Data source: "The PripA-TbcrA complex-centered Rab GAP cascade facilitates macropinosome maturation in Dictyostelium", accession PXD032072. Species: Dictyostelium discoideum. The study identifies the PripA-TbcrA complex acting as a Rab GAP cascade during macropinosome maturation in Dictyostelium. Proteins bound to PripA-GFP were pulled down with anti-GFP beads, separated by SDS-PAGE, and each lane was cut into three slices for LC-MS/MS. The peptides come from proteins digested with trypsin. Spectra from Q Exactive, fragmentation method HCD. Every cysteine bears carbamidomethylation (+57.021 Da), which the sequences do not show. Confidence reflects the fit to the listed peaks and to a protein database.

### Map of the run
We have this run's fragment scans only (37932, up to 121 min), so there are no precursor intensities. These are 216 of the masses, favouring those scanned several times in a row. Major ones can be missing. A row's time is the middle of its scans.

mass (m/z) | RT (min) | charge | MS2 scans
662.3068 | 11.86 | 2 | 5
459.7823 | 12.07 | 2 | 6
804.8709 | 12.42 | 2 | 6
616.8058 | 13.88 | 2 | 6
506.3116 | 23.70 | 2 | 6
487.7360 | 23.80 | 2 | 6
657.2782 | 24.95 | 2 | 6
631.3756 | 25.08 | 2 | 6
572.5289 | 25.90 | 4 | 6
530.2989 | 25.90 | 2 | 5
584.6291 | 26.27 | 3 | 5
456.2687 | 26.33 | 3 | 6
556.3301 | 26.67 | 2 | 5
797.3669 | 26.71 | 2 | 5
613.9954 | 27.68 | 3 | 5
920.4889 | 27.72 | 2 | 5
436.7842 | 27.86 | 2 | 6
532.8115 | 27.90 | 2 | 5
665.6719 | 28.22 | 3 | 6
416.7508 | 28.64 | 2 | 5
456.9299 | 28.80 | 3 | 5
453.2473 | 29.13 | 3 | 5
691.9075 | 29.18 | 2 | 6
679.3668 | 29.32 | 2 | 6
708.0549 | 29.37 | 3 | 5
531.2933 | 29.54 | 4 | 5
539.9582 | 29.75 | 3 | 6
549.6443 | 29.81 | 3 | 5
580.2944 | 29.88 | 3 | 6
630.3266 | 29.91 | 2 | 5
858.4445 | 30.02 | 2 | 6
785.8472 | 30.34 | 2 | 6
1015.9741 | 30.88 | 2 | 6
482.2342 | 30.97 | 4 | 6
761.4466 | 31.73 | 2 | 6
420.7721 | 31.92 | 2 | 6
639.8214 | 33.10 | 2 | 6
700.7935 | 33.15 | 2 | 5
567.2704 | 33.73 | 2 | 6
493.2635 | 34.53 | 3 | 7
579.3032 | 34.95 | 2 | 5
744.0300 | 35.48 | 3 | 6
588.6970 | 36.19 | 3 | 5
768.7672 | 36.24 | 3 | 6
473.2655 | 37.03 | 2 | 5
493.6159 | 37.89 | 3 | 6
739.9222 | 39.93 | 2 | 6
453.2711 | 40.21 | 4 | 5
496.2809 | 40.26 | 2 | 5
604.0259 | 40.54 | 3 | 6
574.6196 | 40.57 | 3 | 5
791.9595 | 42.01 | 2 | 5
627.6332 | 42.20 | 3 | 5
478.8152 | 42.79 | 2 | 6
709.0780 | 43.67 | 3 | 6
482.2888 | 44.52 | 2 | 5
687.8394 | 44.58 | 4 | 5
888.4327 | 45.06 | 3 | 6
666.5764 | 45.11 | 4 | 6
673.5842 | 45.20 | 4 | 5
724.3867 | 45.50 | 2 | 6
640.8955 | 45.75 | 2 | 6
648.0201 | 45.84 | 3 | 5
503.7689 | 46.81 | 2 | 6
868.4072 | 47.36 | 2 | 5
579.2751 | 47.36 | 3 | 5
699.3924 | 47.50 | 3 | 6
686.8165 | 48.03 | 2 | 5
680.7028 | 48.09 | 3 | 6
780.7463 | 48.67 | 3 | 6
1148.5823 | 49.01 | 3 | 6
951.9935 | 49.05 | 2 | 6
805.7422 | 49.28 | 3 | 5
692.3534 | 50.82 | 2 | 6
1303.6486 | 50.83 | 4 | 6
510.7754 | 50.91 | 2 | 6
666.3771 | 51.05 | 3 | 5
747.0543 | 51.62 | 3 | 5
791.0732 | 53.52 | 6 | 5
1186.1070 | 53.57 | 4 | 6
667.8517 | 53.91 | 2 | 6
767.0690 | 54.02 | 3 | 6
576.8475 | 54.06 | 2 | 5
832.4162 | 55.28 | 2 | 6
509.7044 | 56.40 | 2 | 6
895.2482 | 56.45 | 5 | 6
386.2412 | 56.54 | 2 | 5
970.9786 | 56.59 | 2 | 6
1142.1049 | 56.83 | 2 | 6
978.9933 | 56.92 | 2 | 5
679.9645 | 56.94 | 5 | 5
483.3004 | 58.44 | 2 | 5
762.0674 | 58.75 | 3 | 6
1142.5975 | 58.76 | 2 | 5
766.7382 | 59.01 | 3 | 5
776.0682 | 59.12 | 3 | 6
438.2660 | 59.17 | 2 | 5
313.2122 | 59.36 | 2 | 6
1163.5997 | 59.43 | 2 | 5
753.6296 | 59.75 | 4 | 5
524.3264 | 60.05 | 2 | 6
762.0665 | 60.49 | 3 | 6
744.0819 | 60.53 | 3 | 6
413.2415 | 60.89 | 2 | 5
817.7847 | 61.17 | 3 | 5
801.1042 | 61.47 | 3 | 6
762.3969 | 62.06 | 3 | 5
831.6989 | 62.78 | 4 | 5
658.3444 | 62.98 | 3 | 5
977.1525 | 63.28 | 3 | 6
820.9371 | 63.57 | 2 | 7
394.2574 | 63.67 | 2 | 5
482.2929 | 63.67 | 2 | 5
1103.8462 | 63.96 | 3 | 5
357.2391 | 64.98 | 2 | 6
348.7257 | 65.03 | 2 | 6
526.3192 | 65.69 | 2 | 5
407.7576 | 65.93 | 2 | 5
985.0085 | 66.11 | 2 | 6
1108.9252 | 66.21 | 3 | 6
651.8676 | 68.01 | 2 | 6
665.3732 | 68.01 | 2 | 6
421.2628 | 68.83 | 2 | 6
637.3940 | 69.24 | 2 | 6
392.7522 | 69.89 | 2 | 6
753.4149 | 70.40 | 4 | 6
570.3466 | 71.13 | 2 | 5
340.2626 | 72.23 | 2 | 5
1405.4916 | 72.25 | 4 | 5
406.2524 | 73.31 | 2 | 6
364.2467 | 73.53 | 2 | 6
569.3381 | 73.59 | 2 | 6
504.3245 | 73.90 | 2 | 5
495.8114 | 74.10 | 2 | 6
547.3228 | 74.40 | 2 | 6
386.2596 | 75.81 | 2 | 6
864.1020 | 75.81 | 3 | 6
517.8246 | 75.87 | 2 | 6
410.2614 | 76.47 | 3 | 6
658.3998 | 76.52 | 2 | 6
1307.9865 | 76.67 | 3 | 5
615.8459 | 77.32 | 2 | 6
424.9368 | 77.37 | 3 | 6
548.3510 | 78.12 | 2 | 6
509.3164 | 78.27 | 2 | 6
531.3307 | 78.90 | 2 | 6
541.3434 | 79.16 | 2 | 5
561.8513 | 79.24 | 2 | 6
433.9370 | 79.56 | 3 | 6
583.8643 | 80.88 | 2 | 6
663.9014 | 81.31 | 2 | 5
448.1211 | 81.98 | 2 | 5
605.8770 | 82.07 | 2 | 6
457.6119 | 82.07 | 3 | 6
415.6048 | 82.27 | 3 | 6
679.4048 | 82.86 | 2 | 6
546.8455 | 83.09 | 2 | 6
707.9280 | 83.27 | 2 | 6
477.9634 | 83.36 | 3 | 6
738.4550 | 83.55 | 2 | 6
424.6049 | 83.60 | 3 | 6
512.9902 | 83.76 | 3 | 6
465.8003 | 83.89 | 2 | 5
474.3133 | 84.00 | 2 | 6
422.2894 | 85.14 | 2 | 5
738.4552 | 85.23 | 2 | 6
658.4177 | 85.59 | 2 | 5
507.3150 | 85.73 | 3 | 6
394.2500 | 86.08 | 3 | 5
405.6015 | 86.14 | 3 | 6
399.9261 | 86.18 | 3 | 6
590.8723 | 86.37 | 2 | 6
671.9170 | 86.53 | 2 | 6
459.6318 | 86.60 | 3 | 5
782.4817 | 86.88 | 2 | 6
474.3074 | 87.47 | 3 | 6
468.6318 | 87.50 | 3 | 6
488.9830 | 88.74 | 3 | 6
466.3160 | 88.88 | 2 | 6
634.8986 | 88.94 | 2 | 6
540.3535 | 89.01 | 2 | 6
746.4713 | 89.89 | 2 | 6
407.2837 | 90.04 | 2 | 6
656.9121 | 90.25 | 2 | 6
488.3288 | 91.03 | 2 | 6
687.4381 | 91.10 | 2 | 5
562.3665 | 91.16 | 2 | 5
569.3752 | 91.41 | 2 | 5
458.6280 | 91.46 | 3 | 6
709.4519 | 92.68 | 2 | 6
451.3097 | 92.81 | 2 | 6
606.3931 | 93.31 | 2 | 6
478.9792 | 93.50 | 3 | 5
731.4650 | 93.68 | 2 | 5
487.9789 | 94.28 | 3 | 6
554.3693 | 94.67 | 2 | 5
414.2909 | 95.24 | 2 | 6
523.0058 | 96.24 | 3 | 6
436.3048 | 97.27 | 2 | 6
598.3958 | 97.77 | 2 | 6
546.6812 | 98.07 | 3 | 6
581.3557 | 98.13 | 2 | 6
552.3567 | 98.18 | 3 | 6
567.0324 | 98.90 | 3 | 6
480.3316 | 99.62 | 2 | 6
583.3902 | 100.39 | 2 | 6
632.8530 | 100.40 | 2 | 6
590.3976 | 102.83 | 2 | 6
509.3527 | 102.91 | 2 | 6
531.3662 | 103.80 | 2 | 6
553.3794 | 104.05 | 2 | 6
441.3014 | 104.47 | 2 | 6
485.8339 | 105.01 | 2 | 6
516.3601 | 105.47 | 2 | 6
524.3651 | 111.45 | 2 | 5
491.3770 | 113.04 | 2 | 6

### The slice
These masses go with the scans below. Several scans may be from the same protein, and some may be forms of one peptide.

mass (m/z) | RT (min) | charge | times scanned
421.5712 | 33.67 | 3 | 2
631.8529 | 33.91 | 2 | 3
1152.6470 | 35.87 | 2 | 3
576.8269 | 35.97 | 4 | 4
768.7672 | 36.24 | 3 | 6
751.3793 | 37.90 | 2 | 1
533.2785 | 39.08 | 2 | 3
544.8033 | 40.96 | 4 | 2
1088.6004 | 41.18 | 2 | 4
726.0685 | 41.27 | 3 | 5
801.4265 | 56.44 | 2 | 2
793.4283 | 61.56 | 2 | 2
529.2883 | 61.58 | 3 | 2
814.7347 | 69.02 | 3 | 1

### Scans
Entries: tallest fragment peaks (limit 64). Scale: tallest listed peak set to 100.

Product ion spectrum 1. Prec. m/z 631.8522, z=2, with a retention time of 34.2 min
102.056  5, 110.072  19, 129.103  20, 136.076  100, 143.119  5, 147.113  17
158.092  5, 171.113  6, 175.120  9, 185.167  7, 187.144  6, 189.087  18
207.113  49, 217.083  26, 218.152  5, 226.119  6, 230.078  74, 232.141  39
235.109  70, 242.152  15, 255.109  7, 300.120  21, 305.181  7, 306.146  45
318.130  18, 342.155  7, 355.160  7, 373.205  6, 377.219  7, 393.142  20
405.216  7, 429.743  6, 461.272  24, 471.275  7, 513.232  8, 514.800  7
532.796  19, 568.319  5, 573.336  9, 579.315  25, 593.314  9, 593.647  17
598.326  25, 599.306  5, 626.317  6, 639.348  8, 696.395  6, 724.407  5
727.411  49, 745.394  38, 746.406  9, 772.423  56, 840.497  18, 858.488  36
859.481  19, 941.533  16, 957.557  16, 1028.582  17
Matched peaks: y1 +K 147.113; y2 +A 218.152; y3 +S 305.181; y5 +GV 461.272; y6 +H 598.326; y7 +F 745.394; y7²⁺ 373.205; y8 +I 858.488; y8²⁺ 429.743; y9 +V 957.557; y10 +A 1028.582; y10²⁺ 514.800; b2 +YA 235.109; b3 +A 306.146; b4 +V 405.216; y1-H2O 129.103; a2 207.113; a4 377.219; internal AV-CO 143.119; internal AV 171.113; internal AAV 242.152; internal FHG 342.155; immonium H 110.072; immonium Y 136.076
Top candidate: YAAVIFHGVSAK
How sure: very high, 99%
Also possible: -
Source protein: Large ribosomal subunit protein eL32 (rpl32, Q55AB5)

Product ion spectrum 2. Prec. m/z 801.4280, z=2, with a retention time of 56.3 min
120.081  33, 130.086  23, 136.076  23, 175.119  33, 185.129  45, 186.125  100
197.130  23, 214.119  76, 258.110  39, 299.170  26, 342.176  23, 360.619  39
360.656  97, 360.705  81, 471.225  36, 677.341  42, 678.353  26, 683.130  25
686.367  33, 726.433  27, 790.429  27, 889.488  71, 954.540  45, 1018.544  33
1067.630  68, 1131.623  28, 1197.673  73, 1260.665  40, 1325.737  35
Matched peaks: y1 +R 175.119; y5 677.341; y6 +L 790.429; y7 +V 889.488; y8 +E 1018.544; y9 +L 1131.623; y10 +E 1260.665; b2 +NV 214.119; b3 +Q 342.176; b4 +E 471.225; y6-CH4SO 726.433; y8-CH4SO 954.540; y9-CH4SO 1067.630; a2 186.125; internal QE 258.110
Top candidate: NVQELEVLLM(+15.99)QNR
How sure: very high, 99%
Also possible: -
Source protein: Large ribosomal subunit protein eL32 (rpl32, Q55AB5)

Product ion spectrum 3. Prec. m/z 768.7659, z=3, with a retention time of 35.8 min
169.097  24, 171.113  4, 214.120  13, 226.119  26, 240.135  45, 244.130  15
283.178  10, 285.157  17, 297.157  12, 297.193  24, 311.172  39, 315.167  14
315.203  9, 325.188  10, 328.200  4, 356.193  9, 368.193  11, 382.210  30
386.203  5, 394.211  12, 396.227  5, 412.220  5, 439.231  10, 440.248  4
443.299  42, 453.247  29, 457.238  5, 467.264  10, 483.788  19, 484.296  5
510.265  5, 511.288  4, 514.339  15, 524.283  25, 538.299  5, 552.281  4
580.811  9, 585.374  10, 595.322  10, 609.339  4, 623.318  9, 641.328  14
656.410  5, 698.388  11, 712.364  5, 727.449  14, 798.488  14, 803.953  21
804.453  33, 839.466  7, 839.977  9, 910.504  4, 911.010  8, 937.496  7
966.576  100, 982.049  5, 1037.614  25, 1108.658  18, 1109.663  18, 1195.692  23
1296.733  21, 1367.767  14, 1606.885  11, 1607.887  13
Matched peaks: y4 443.299; y5 +A 514.339; y6 +A 585.374; y7 +A 656.410; y8 +A 727.449; y9 +A 798.488; y11 +PA 966.576; y11²⁺ 483.788; y12 +A 1037.614; y13 +A 1108.658; y14 +S 1195.692; y15 +T 1296.733; y16 +A 1367.767; y19 +PAA 1606.885; y19²⁺ 803.953; y20²⁺ +A 839.466; y22²⁺ +AA 910.504; b3 +VGS 244.130; b9 698.388; b3-H2O 226.119; b4-H2O 325.188; b5-H2O 396.227; b6-H2O 467.264; b7-H2O 538.299; b8-H2O 609.339; internal AP 169.097; internal VA 171.113; internal AAA 214.120; internal AAP 240.135; internal AAAA 285.157; internal PAK 297.193; internal AAAP 311.172; internal GSVA 315.167; internal PAAAA 382.210; internal PAAAT 412.220; internal PAAAAA 453.247; y19²⁺ M+1 804.453; y22²⁺ M+1 911.010; y13 M+1 1109.663; y19 M+1 1607.887
Top candidate: VGSVAAAAAPAAATSAAPAAAAAAPAKK
How sure: very high, 99%
Also possible: -
Source protein: Large ribosomal subunit protein P2 (rplp2, P22683)

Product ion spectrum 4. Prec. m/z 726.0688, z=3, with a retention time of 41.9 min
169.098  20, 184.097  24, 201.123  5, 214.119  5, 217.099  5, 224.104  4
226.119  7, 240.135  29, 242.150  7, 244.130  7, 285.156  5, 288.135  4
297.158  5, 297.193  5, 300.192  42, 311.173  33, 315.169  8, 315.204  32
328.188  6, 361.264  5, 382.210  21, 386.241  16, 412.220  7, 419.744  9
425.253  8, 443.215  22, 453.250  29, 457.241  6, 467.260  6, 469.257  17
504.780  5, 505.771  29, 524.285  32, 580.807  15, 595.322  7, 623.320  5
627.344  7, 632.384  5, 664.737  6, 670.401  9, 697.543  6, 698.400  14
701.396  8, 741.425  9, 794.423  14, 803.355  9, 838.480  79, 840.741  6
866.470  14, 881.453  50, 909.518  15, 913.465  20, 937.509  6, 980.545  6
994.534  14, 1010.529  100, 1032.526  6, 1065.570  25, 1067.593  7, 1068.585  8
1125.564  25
Relative to scan 3, this peptide measures about 128.09 Da lighter. The peaks in common include scan 3's b3. Shifted by that mass, divided by the ion's charge: that scan's y4 to 315.204 (y3 here), y5 to 386.241 (y4 here), y9 to 670.401 (y8 here), y11 to 838.480 (y10 here), y11²⁺ to 419.744 (y10²⁺ here).
Matched peaks: y3 +PAK 315.204; y4 +A 386.241; y8 670.401; y9 +A 741.425; y10 +P 838.480; y10²⁺ 419.744; y11 +A 909.518; y12 +A 980.545; y13 +S 1067.593; y25²⁺ 1010.529; b3 +VGS 244.130; b8 627.344; b11 +APA 866.470; b12 +A 937.509; y2-NH3 201.123; y3-H2O 297.193; b3-H2O 226.119; b6-H2O 467.260; internal AAA 214.119; internal AAP 240.135; internal VAA 242.150; internal AAAA 285.156; internal AAAP 311.173; internal GSVA 315.169; internal PAAAA 382.210; internal PAAAT 412.220; internal PAAAAA 453.250
Top candidate: VGSVAAAAAPAAATSAAPAAAAAAPAK
How sure: very high, 98%
Also possible: -
Source protein: Large ribosomal subunit protein P2 (rplp2, P22683)

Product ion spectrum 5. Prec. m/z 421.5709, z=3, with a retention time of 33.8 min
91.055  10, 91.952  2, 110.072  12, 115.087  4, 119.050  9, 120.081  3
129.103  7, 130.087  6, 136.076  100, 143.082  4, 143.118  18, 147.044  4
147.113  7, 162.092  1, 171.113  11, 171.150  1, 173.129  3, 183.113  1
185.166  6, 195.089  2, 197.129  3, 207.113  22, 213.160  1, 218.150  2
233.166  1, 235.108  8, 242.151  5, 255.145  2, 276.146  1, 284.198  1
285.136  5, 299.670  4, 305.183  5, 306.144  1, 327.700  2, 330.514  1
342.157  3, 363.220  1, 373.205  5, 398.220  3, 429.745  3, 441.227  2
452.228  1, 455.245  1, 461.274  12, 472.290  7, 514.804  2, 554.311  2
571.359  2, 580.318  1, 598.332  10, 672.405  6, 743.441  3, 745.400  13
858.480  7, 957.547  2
The same neutral mass as scan 1, at another charge and at about the same time. The peaks in common include that scan's y5, y6, y7, y7²⁺, y8, y8²⁺, y9 and y10²⁺.
Matched peaks: y1 +K 147.113; y2 +A 218.150; y3 +S 305.183; y5 +GV 461.274; y6 +H 598.332; y6²⁺ 299.670; y7 +F 745.400; y7²⁺ 373.205; y8 +I 858.480; y8²⁺ 429.745; y9 +V 957.547; y10²⁺ +A 514.804; b2 +YA 235.108; b3 +A 306.144; y1-H2O 129.103; y1-NH3 130.087; y6-H2O 580.318; a2 207.113; internal AA-CO 115.087; internal AA 143.082; internal AV-CO 143.118; internal AV 171.113; internal VI-CO 185.166; internal HG 195.089; internal VI 213.160; internal AAV 242.151; internal AVI 284.198; internal FH 285.136; internal FHG 342.157; internal IFH 398.220; internal FHGV 441.227; internal IFHG 455.245; immonium H 110.072; immonium F 120.081; immonium Y 136.076
Top candidate: YAAVIFHGVSAK
How sure: very high, 99%
Also possible: -
Source protein: Large ribosomal subunit protein eL32 (rpl32, Q55AB5)

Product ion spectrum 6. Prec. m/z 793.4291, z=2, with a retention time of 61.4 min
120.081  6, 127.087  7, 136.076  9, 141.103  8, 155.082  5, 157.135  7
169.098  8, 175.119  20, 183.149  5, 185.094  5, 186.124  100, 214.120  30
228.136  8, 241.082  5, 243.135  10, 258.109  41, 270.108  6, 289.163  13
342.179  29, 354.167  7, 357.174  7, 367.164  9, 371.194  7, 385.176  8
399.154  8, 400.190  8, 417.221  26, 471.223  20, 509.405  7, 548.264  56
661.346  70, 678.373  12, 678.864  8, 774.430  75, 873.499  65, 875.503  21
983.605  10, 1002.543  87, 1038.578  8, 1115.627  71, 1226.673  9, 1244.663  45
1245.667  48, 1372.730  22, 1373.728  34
Compared with scan 2, the neutral mass is about 16.00 Da lighter. The peaks in common include scan 2's b2, b3, b4 and y1. Moved by the same mass: scan 2's y5 to 661.346, y6 to 774.430, y7 to 873.499, y8 to 1002.543, y9 to 1115.627.
Matched peaks: y1 +R 175.119; y2 +N 289.163; y3 +Q 417.221; y4 +M 548.264; y5 +L 661.346; y6 +L 774.430; y7 +V 873.499; y8 +E 1002.543; y9 +L 1115.627; y10 +E 1244.663; y11 +Q 1372.730; b2 +NV 214.120; b3 +Q 342.179; b4 +E 471.223; b9 1038.578; y3-NH3 400.190; y10-H2O 1226.673; a2 186.124; internal VQ 228.136; internal EL 243.135; internal QE 258.109; internal QEL 371.194; y10 M+1 1245.667; y11 M+1 1373.728
Top candidate: NVQELEVLLMQNR
How sure: very high, 99%
Also possible: -
Source protein: Large ribosomal subunit protein eL32 (rpl32, Q55AB5)

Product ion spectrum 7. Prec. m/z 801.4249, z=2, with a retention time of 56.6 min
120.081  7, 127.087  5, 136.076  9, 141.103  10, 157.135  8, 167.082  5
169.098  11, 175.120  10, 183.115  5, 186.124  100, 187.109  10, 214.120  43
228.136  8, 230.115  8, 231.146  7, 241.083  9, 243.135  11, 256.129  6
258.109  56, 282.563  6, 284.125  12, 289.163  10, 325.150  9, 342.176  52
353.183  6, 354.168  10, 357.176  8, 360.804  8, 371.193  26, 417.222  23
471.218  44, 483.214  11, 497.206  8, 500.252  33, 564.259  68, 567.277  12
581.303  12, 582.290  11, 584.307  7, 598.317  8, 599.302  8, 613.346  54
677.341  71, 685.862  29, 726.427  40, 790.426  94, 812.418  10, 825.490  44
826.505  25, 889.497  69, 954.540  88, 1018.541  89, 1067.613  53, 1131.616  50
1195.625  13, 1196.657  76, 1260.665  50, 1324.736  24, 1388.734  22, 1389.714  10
The same precursor as scan 2 and at about the same time. Recurring here: scan 2's b4, y1, y5, y6, y7, y8, y9 and y10.
Matched peaks: y1 +R 175.120; y2 +N 289.163; y3 +Q 417.222; y4 +M(+15.99) 564.259; y5 +L 677.341; y6 +L 790.426; y7 +V 889.497; y8 +E 1018.541; y9 +L 1131.616; y10 +E 1260.665; y11 +Q 1388.734; b2 +NV 214.120; b3 +Q 342.176; b4 +E 471.218; b5 +L 584.307; b7 +EV 812.418; y5-CH4SO 613.346; y6-CH4SO 726.427; y8-CH4SO 954.540; y11-CH4SO 1324.736; y11-H2O²⁺ 685.862; b3-NH3 325.150; b5-NH3 567.277; a2 186.124; internal VQ 228.136; internal QE-CO 230.115; internal EL 243.135; internal QE 258.109; internal QEL-H2O 353.183; internal VQE 357.176; internal QEL 371.193
Top candidate: NVQELEVLLM(+15.99)QNR
How sure: very high, 99%
Also possible: -
Source protein: Large ribosomal subunit protein eL32 (rpl32, Q55AB5)

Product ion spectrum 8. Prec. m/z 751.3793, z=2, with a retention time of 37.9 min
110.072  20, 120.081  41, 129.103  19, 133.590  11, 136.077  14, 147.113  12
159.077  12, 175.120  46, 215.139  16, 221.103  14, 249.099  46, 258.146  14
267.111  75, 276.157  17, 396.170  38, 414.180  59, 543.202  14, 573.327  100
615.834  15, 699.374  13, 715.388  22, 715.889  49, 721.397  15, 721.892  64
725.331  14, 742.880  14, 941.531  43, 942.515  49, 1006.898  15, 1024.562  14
Matched peaks: y1 +K 147.113; y2 +E 276.157; y5 +PSL 573.327; y9 941.531; b2 +EH 267.111; b3 +F 414.180; y1-H2O 129.103; y2-H2O 258.146; b2-H2O 249.099; b3-H2O 396.170; b4-H2O 543.202; internal SA 159.077; immonium H 110.072; immonium F 120.081
Top candidate: EHFM(+15.99)PSAIPSLEK
How sure: very high, 98%
Also possible: -
Source protein: Transmembrane protein (DDB_G0280225, Q54VN8)

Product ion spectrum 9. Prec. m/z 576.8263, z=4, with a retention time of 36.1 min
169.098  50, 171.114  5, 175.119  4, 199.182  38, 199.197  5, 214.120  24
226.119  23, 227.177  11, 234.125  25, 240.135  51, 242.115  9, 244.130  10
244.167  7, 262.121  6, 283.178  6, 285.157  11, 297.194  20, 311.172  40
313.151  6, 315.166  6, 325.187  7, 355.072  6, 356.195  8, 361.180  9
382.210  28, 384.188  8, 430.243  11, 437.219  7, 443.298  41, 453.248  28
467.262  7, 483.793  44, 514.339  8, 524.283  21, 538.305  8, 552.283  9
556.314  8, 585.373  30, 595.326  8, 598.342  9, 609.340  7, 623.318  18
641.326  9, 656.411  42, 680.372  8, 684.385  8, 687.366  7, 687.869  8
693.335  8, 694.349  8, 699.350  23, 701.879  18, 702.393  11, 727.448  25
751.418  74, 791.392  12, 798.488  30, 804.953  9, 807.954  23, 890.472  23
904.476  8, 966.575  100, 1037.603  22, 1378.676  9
Same neutral mass as scan 3, in a different charge state and at about the same time. The peaks in common include that scan's y5, y6, y7, y8, y9, y11, y11²⁺ and y12.
Matched peaks: y4 443.298; y5 +A 514.339; y6 +A 585.373; y7 +A 656.411; y8 +A 727.448; y9 +A 798.488; y11 +PA 966.575; y11²⁺ 483.793; y12 +A 1037.603; y14²⁺ +SA 598.342; y16²⁺ +AT 684.385; b3 +VGS 244.130; b7 556.314; b3-H2O 226.119; b4-H2O 325.187; b6-H2O 467.262; b7-H2O 538.305; b8-H2O 609.340; b9-H2O 680.372; internal AAA 214.120; internal AAP 240.135; internal AAAA 285.157; internal PAK 297.194; internal AAAP 311.172; internal GSVA 315.166; internal PAAAA 382.210; internal PAAAAA 453.248
Top candidate: VGSVAAAAAPAAATSAAPAAAAAAPAKK
How sure: high, 90%
Also possible: -
Source protein: Large ribosomal subunit protein P2 (rplp2, P22683)

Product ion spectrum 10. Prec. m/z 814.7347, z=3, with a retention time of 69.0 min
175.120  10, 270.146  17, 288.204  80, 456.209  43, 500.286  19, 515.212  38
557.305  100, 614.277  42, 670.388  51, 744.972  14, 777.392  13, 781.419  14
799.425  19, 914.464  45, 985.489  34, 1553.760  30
Matched peaks: none made
Top candidate: unknown

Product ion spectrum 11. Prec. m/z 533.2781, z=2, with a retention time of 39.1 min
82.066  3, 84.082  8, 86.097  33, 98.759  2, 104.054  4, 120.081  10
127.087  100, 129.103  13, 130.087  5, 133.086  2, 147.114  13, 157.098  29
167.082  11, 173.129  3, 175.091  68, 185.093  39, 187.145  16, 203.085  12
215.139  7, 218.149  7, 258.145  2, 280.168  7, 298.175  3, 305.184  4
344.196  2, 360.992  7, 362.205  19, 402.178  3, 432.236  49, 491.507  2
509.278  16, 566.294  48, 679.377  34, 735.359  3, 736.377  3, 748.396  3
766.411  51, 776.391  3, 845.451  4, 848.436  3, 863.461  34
Matched peaks: y1 +K 147.114; y2 +A 218.149; y3 +S 305.184; y4 +G 362.205; y5 +F 509.278; y6 +G 566.294; y7 +I 679.377; y8 +S 766.411; y9 +P 863.461; y9²⁺ 432.236; b2 +AM 203.085; y1-H2O 129.103; y1-NH3 130.087; y4-H2O 344.196; y8-H2O 748.396; y9-H2O 845.451; a2 175.091; internal PS-CO 157.098; internal PS-H2O 167.082; internal PS 185.093; internal SIG 258.145; internal PSI-H2O 280.168; internal PSI 298.175; immonium K-NH3 84.082; immonium L/I 86.097; immonium M 104.054; immonium F 120.081
Top candidate: AMPSIGFGSAK
How sure: very high, 99%
Also possible: -
Source protein: Large ribosomal subunit protein eL32 (rpl32, Q55AB5)

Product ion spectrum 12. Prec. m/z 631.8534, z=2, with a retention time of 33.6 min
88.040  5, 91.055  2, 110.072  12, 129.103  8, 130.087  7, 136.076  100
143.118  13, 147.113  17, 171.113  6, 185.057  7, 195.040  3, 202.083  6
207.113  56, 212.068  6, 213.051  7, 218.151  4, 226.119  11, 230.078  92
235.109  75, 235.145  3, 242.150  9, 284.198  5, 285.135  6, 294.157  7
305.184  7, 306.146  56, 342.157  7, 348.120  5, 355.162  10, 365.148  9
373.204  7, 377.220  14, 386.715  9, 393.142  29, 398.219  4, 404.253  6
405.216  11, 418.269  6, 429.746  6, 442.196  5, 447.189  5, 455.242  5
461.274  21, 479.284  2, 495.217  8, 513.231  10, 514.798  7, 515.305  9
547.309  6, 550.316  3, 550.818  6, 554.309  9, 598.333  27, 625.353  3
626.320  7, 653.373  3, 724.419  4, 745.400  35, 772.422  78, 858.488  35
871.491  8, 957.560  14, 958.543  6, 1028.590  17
Same neutral mass as scan 5, in a different charge state and at about the same time. The peaks in common include scan 5's y5, y6, y7, y7²⁺, y8, y8²⁺, y9 and y10²⁺.
Matched peaks: y1 +K 147.113; y2 +A 218.151; y3 +S 305.184; y4 +V 404.253; y5 +G 461.274; y6 +H 598.333; y7 +F 745.400; y7²⁺ 373.204; y8 +I 858.488; y8²⁺ 429.746; y9 +V 957.560; y9²⁺ 479.284; y10 +A 1028.590; y10²⁺ 514.798; y11²⁺ +A 550.316; b2 +YA 235.109; b3 +A 306.146; b4 +V 405.216; y1-H2O 129.103; y1-NH3 130.087; a2 207.113; a4 377.220; internal AV-CO 143.118; internal AV 171.113; internal AAV 242.150; internal AVI 284.198; internal FH 285.135; internal HGV 294.157; internal FHG 342.157; internal IFH 398.219; internal IFHG 455.242; immonium H 110.072; immonium Y 136.076
Top candidate: YAAVIFHGVSAK
How sure: very high, 99%
Also possible: -
Source protein: Large ribosomal subunit protein eL32 (rpl32, Q55AB5)
Probable co-eluting peptide: DNYVPQESAIK, 2+, precursor 632.32. Ions: b2 230.078; b3 393.142; y4 418.269; y5 547.309; y7 772.422; y8 871.491

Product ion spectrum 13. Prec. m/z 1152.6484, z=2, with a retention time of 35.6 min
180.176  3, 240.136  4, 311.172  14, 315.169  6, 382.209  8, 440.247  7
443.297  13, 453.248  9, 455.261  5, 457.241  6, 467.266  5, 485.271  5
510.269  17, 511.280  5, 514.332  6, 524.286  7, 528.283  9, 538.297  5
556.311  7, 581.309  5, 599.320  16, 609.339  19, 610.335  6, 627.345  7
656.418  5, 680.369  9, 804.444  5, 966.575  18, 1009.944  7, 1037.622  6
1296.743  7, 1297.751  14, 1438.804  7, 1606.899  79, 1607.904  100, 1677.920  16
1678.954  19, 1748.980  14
Same neutral mass as scan 9, at another charge. The peaks in common include that scan's b7, y4, y5, y7, y11 and y12.
Matched peaks: y4 443.297; y5 +A 514.332; y7 +AA 656.418; y11 966.575; y12 +A 1037.622; y15 +TSA 1296.743; y17 +AA 1438.804; y19 +PA 1606.899; y20 +A 1677.920; y21 +A 1748.980; b6 485.271; b7 +A 556.311; b8 +A 627.345; b6-H2O 467.266; b7-H2O 538.297; b8-H2O 609.339; b9-H2O 680.369; internal AAP 240.136; internal AAAP 311.172; internal GSVA 315.169; internal PAAAA 382.209; internal PAAAAA 453.248; y19 M+1 1607.904
Top candidate: VGSVAAAAAPAAATSAAPAAAAAAPAKK
How sure: high, 90%
Also possible: -
Source protein: Large ribosomal subunit protein P2 (rplp2, P22683)

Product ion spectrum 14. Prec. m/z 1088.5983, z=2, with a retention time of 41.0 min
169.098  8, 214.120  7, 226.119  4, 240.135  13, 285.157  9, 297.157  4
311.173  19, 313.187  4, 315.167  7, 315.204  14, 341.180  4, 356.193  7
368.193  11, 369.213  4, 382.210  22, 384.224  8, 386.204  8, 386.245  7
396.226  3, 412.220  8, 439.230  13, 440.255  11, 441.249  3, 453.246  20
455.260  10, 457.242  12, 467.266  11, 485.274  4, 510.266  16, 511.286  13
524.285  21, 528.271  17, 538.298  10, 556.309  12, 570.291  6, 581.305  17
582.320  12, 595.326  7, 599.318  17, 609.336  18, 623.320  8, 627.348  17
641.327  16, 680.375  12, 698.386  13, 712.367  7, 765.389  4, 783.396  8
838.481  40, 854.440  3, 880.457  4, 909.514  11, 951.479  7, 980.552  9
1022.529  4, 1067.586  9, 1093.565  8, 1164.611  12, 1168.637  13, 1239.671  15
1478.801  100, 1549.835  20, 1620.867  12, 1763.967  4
Same neutral mass as scan 4, at another charge. Recurring here: that scan's b8, y3, y4, y10, y11, y12 and y13.
Matched peaks: y3 +PAK 315.204; y4 +A 386.245; y10 838.481; y11 +A 909.514; y12 +A 980.552; y13 +S 1067.586; y14 +T 1168.637; y15 +A 1239.671; y18 +PAA 1478.801; y19 +A 1549.835; y20 +A 1620.867; b6 485.274; b7 +A 556.309; b8 +A 627.348; b9 +A 698.386; y4-NH3 369.213; y5-NH3 440.255; y6-NH3 511.286; y7-NH3 582.320; b3-H2O 226.119; b5-H2O 396.226; b6-H2O 467.266; b7-H2O 538.298; b8-H2O 609.336; b9-H2O 680.375; internal AP 169.098; internal AAA 214.120; internal AAP 240.135; internal AAAA 285.157; internal AAAP 311.173; internal VAAA 313.187; internal GSVA 315.167; internal PAAAA 382.210; internal PAAAT 412.220; internal PAAAAA 453.246
Top candidate: VGSVAAAAAPAAATSAAPAAAAAAPAK
How sure: high, 85%
Also possible: VGSAVAAAAPAAATSAAPAAAAAAPAK, very low, 5%
Source protein: Large ribosomal subunit protein P2 (rplp2, P22683)

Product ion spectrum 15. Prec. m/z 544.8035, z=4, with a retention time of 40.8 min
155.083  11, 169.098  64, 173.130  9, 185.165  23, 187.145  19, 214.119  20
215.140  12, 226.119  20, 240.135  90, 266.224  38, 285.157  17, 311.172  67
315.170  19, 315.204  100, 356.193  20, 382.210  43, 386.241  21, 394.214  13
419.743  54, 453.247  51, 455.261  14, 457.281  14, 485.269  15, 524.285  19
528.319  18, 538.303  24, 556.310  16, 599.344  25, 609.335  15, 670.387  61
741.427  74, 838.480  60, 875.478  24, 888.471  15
The same neutral mass as scan 4, at another charge. Shared peaks include scan 4's y3, y4, y8, y9, y10 and y10²⁺.
Matched peaks: y3 +PAK 315.204; y4 +A 386.241; y5 +A 457.281; y6 +A 528.319; y8 +AA 670.387; y9 +A 741.427; y10 +P 838.480; y10²⁺ 419.743; y11²⁺ +A 455.261; b6 485.269; b7 +A 556.310; b3-H2O 226.119; b7-H2O 538.303; b8-H2O 609.335; internal AP 169.098; internal AAA 214.119; internal AAP 240.135; internal AAAA 285.157; internal AAAP 311.172; internal PAAAA 382.210; internal PAAAAA 453.247
Top candidate: VGSVAAAAAPAAATSAAPAAAAAAPAK
How sure: high, 90%
Also possible: -
Source protein: Large ribosomal subunit protein P2 (rplp2, P22683)

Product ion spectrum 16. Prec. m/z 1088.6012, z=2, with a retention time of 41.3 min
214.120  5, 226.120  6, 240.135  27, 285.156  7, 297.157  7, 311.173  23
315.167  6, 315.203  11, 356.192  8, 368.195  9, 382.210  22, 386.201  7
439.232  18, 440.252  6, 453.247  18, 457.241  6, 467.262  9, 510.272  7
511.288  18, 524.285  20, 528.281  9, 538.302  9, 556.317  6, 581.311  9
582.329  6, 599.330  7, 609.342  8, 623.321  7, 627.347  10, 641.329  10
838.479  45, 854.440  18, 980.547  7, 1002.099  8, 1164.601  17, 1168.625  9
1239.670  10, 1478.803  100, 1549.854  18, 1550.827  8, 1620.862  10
The same neutral mass as scan 15, at another charge. Shared peaks include that scan's b7, y3 and y10.
Matched peaks: y3 +PAK 315.203; y10 838.479; y12 +AA 980.547; y14 +TS 1168.625; y15 +A 1239.670; y18 +PAA 1478.803; y19 +A 1549.854; y20 +A 1620.862; b7 556.317; b8 +A 627.347; y5-NH3 440.252; y6-NH3 511.288; y7-NH3 582.329; b3-H2O 226.120; b6-H2O 467.262; b7-H2O 538.302; b8-H2O 609.342; internal AAA 214.120; internal AAP 240.135; internal AAAA 285.156; internal AAAP 311.173; internal GSVA 315.167; internal PAAAA 382.210; internal PAAAAA 453.247
Top candidate: VGSVAAAAAPAAATSAAPAAAAAAPAK
How sure: high, 90%
Also possible: -
Source protein: Large ribosomal subunit protein P2 (rplp2, P22683)

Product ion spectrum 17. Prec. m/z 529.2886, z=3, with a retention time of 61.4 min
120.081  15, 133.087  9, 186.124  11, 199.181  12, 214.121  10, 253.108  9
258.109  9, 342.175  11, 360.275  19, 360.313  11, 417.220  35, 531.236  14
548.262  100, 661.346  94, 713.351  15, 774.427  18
Same neutral mass as scan 6, at another charge and at about the same time. The peaks in common include that scan's b2, b3, y3, y4, y5 and y6.
Matched peaks: y3 +QNR 417.220; y4 +M 548.262; y5 +L 661.346; y6 +L 774.427; b2 +NV 214.121; b3 +Q 342.175; b6 +ELE 713.351; y4-NH3 531.236; a2 186.124; internal QE 258.109
Top candidate: NVQELEVLLMQNR
How sure: very high, 99%
Also possible: -
Source protein: Large ribosomal subunit protein eL32 (rpl32, Q55AB5)

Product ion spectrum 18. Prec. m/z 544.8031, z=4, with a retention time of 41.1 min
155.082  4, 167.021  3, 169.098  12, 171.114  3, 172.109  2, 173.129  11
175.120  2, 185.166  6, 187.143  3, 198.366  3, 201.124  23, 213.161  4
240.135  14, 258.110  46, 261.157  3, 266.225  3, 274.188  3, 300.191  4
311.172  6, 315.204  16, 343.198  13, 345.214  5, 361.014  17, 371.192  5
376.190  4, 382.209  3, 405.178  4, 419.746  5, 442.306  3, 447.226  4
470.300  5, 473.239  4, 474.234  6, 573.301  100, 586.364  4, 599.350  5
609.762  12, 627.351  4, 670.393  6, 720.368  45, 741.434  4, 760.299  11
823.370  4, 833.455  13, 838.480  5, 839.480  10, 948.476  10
Same neutral mass as scan 14, at another charge and at about the same time. Recurring here: that scan's b8, y3 and y10.
Matched peaks: y3 +PAK 315.204; y7 599.350; y8 +A 670.393; y9 +A 741.434; y10 +P 838.480; y10²⁺ 419.746; b4 343.198; b8 627.351; y2-NH3 201.124
Top candidate: VGSVAAAAAPAAATSAAPAAAAAAPAK
How sure: high, 90%
Also possible: -
Source protein: Large ribosomal subunit protein P2 (rplp2, P22683)

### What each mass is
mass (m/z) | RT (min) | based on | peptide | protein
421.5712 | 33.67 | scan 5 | YAAVIFHGVSAK | rpl32
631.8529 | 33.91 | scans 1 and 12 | YAAVIFHGVSAK | rpl32
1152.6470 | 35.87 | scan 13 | VGSVAAAAAPAAATSAAPAAAAAAPAKK | rplp2
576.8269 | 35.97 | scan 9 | VGSVAAAAAPAAATSAAPAAAAAAPAKK | rplp2
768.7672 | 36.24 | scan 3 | VGSVAAAAAPAAATSAAPAAAAAAPAKK | rplp2
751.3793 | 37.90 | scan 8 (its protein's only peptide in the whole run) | EHFM(+15.99)PSAIPSLEK | Transmembrane protein (Q54VN8) (rests on one peptide)
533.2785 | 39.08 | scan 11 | AMPSIGFGSAK | rpl32
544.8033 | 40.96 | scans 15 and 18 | VGSVAAAAAPAAATSAAPAAAAAAPAK | rplp2
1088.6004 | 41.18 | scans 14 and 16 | VGSVAAAAAPAAATSAAPAAAAAAPAK | rplp2
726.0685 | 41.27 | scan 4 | VGSVAAAAAPAAATSAAPAAAAAAPAK | rplp2
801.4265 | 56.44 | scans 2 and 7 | NVQELEVLLM(+15.99)QNR | rpl32
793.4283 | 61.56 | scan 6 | NVQELEVLLMQNR | rpl32
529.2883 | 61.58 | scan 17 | NVQELEVLLMQNR | rpl32
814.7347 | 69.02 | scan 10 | unassigned | -

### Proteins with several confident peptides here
- Scans 1, 2, 5, 6, 7, 11, 12 and 17: 3 peptides of Large ribosomal subunit protein eL32 (rpl32, Q55AB5). These scans cover residues 52-62, 79-91 and 93-104 of its 133 residues.
- Scans 3, 4, 9, 13, 14, 15, 16 and 18: 2 peptides of Large ribosomal subunit protein P2 (rplp2, P22683). These scans cover residues 60-87 of its 106 residues.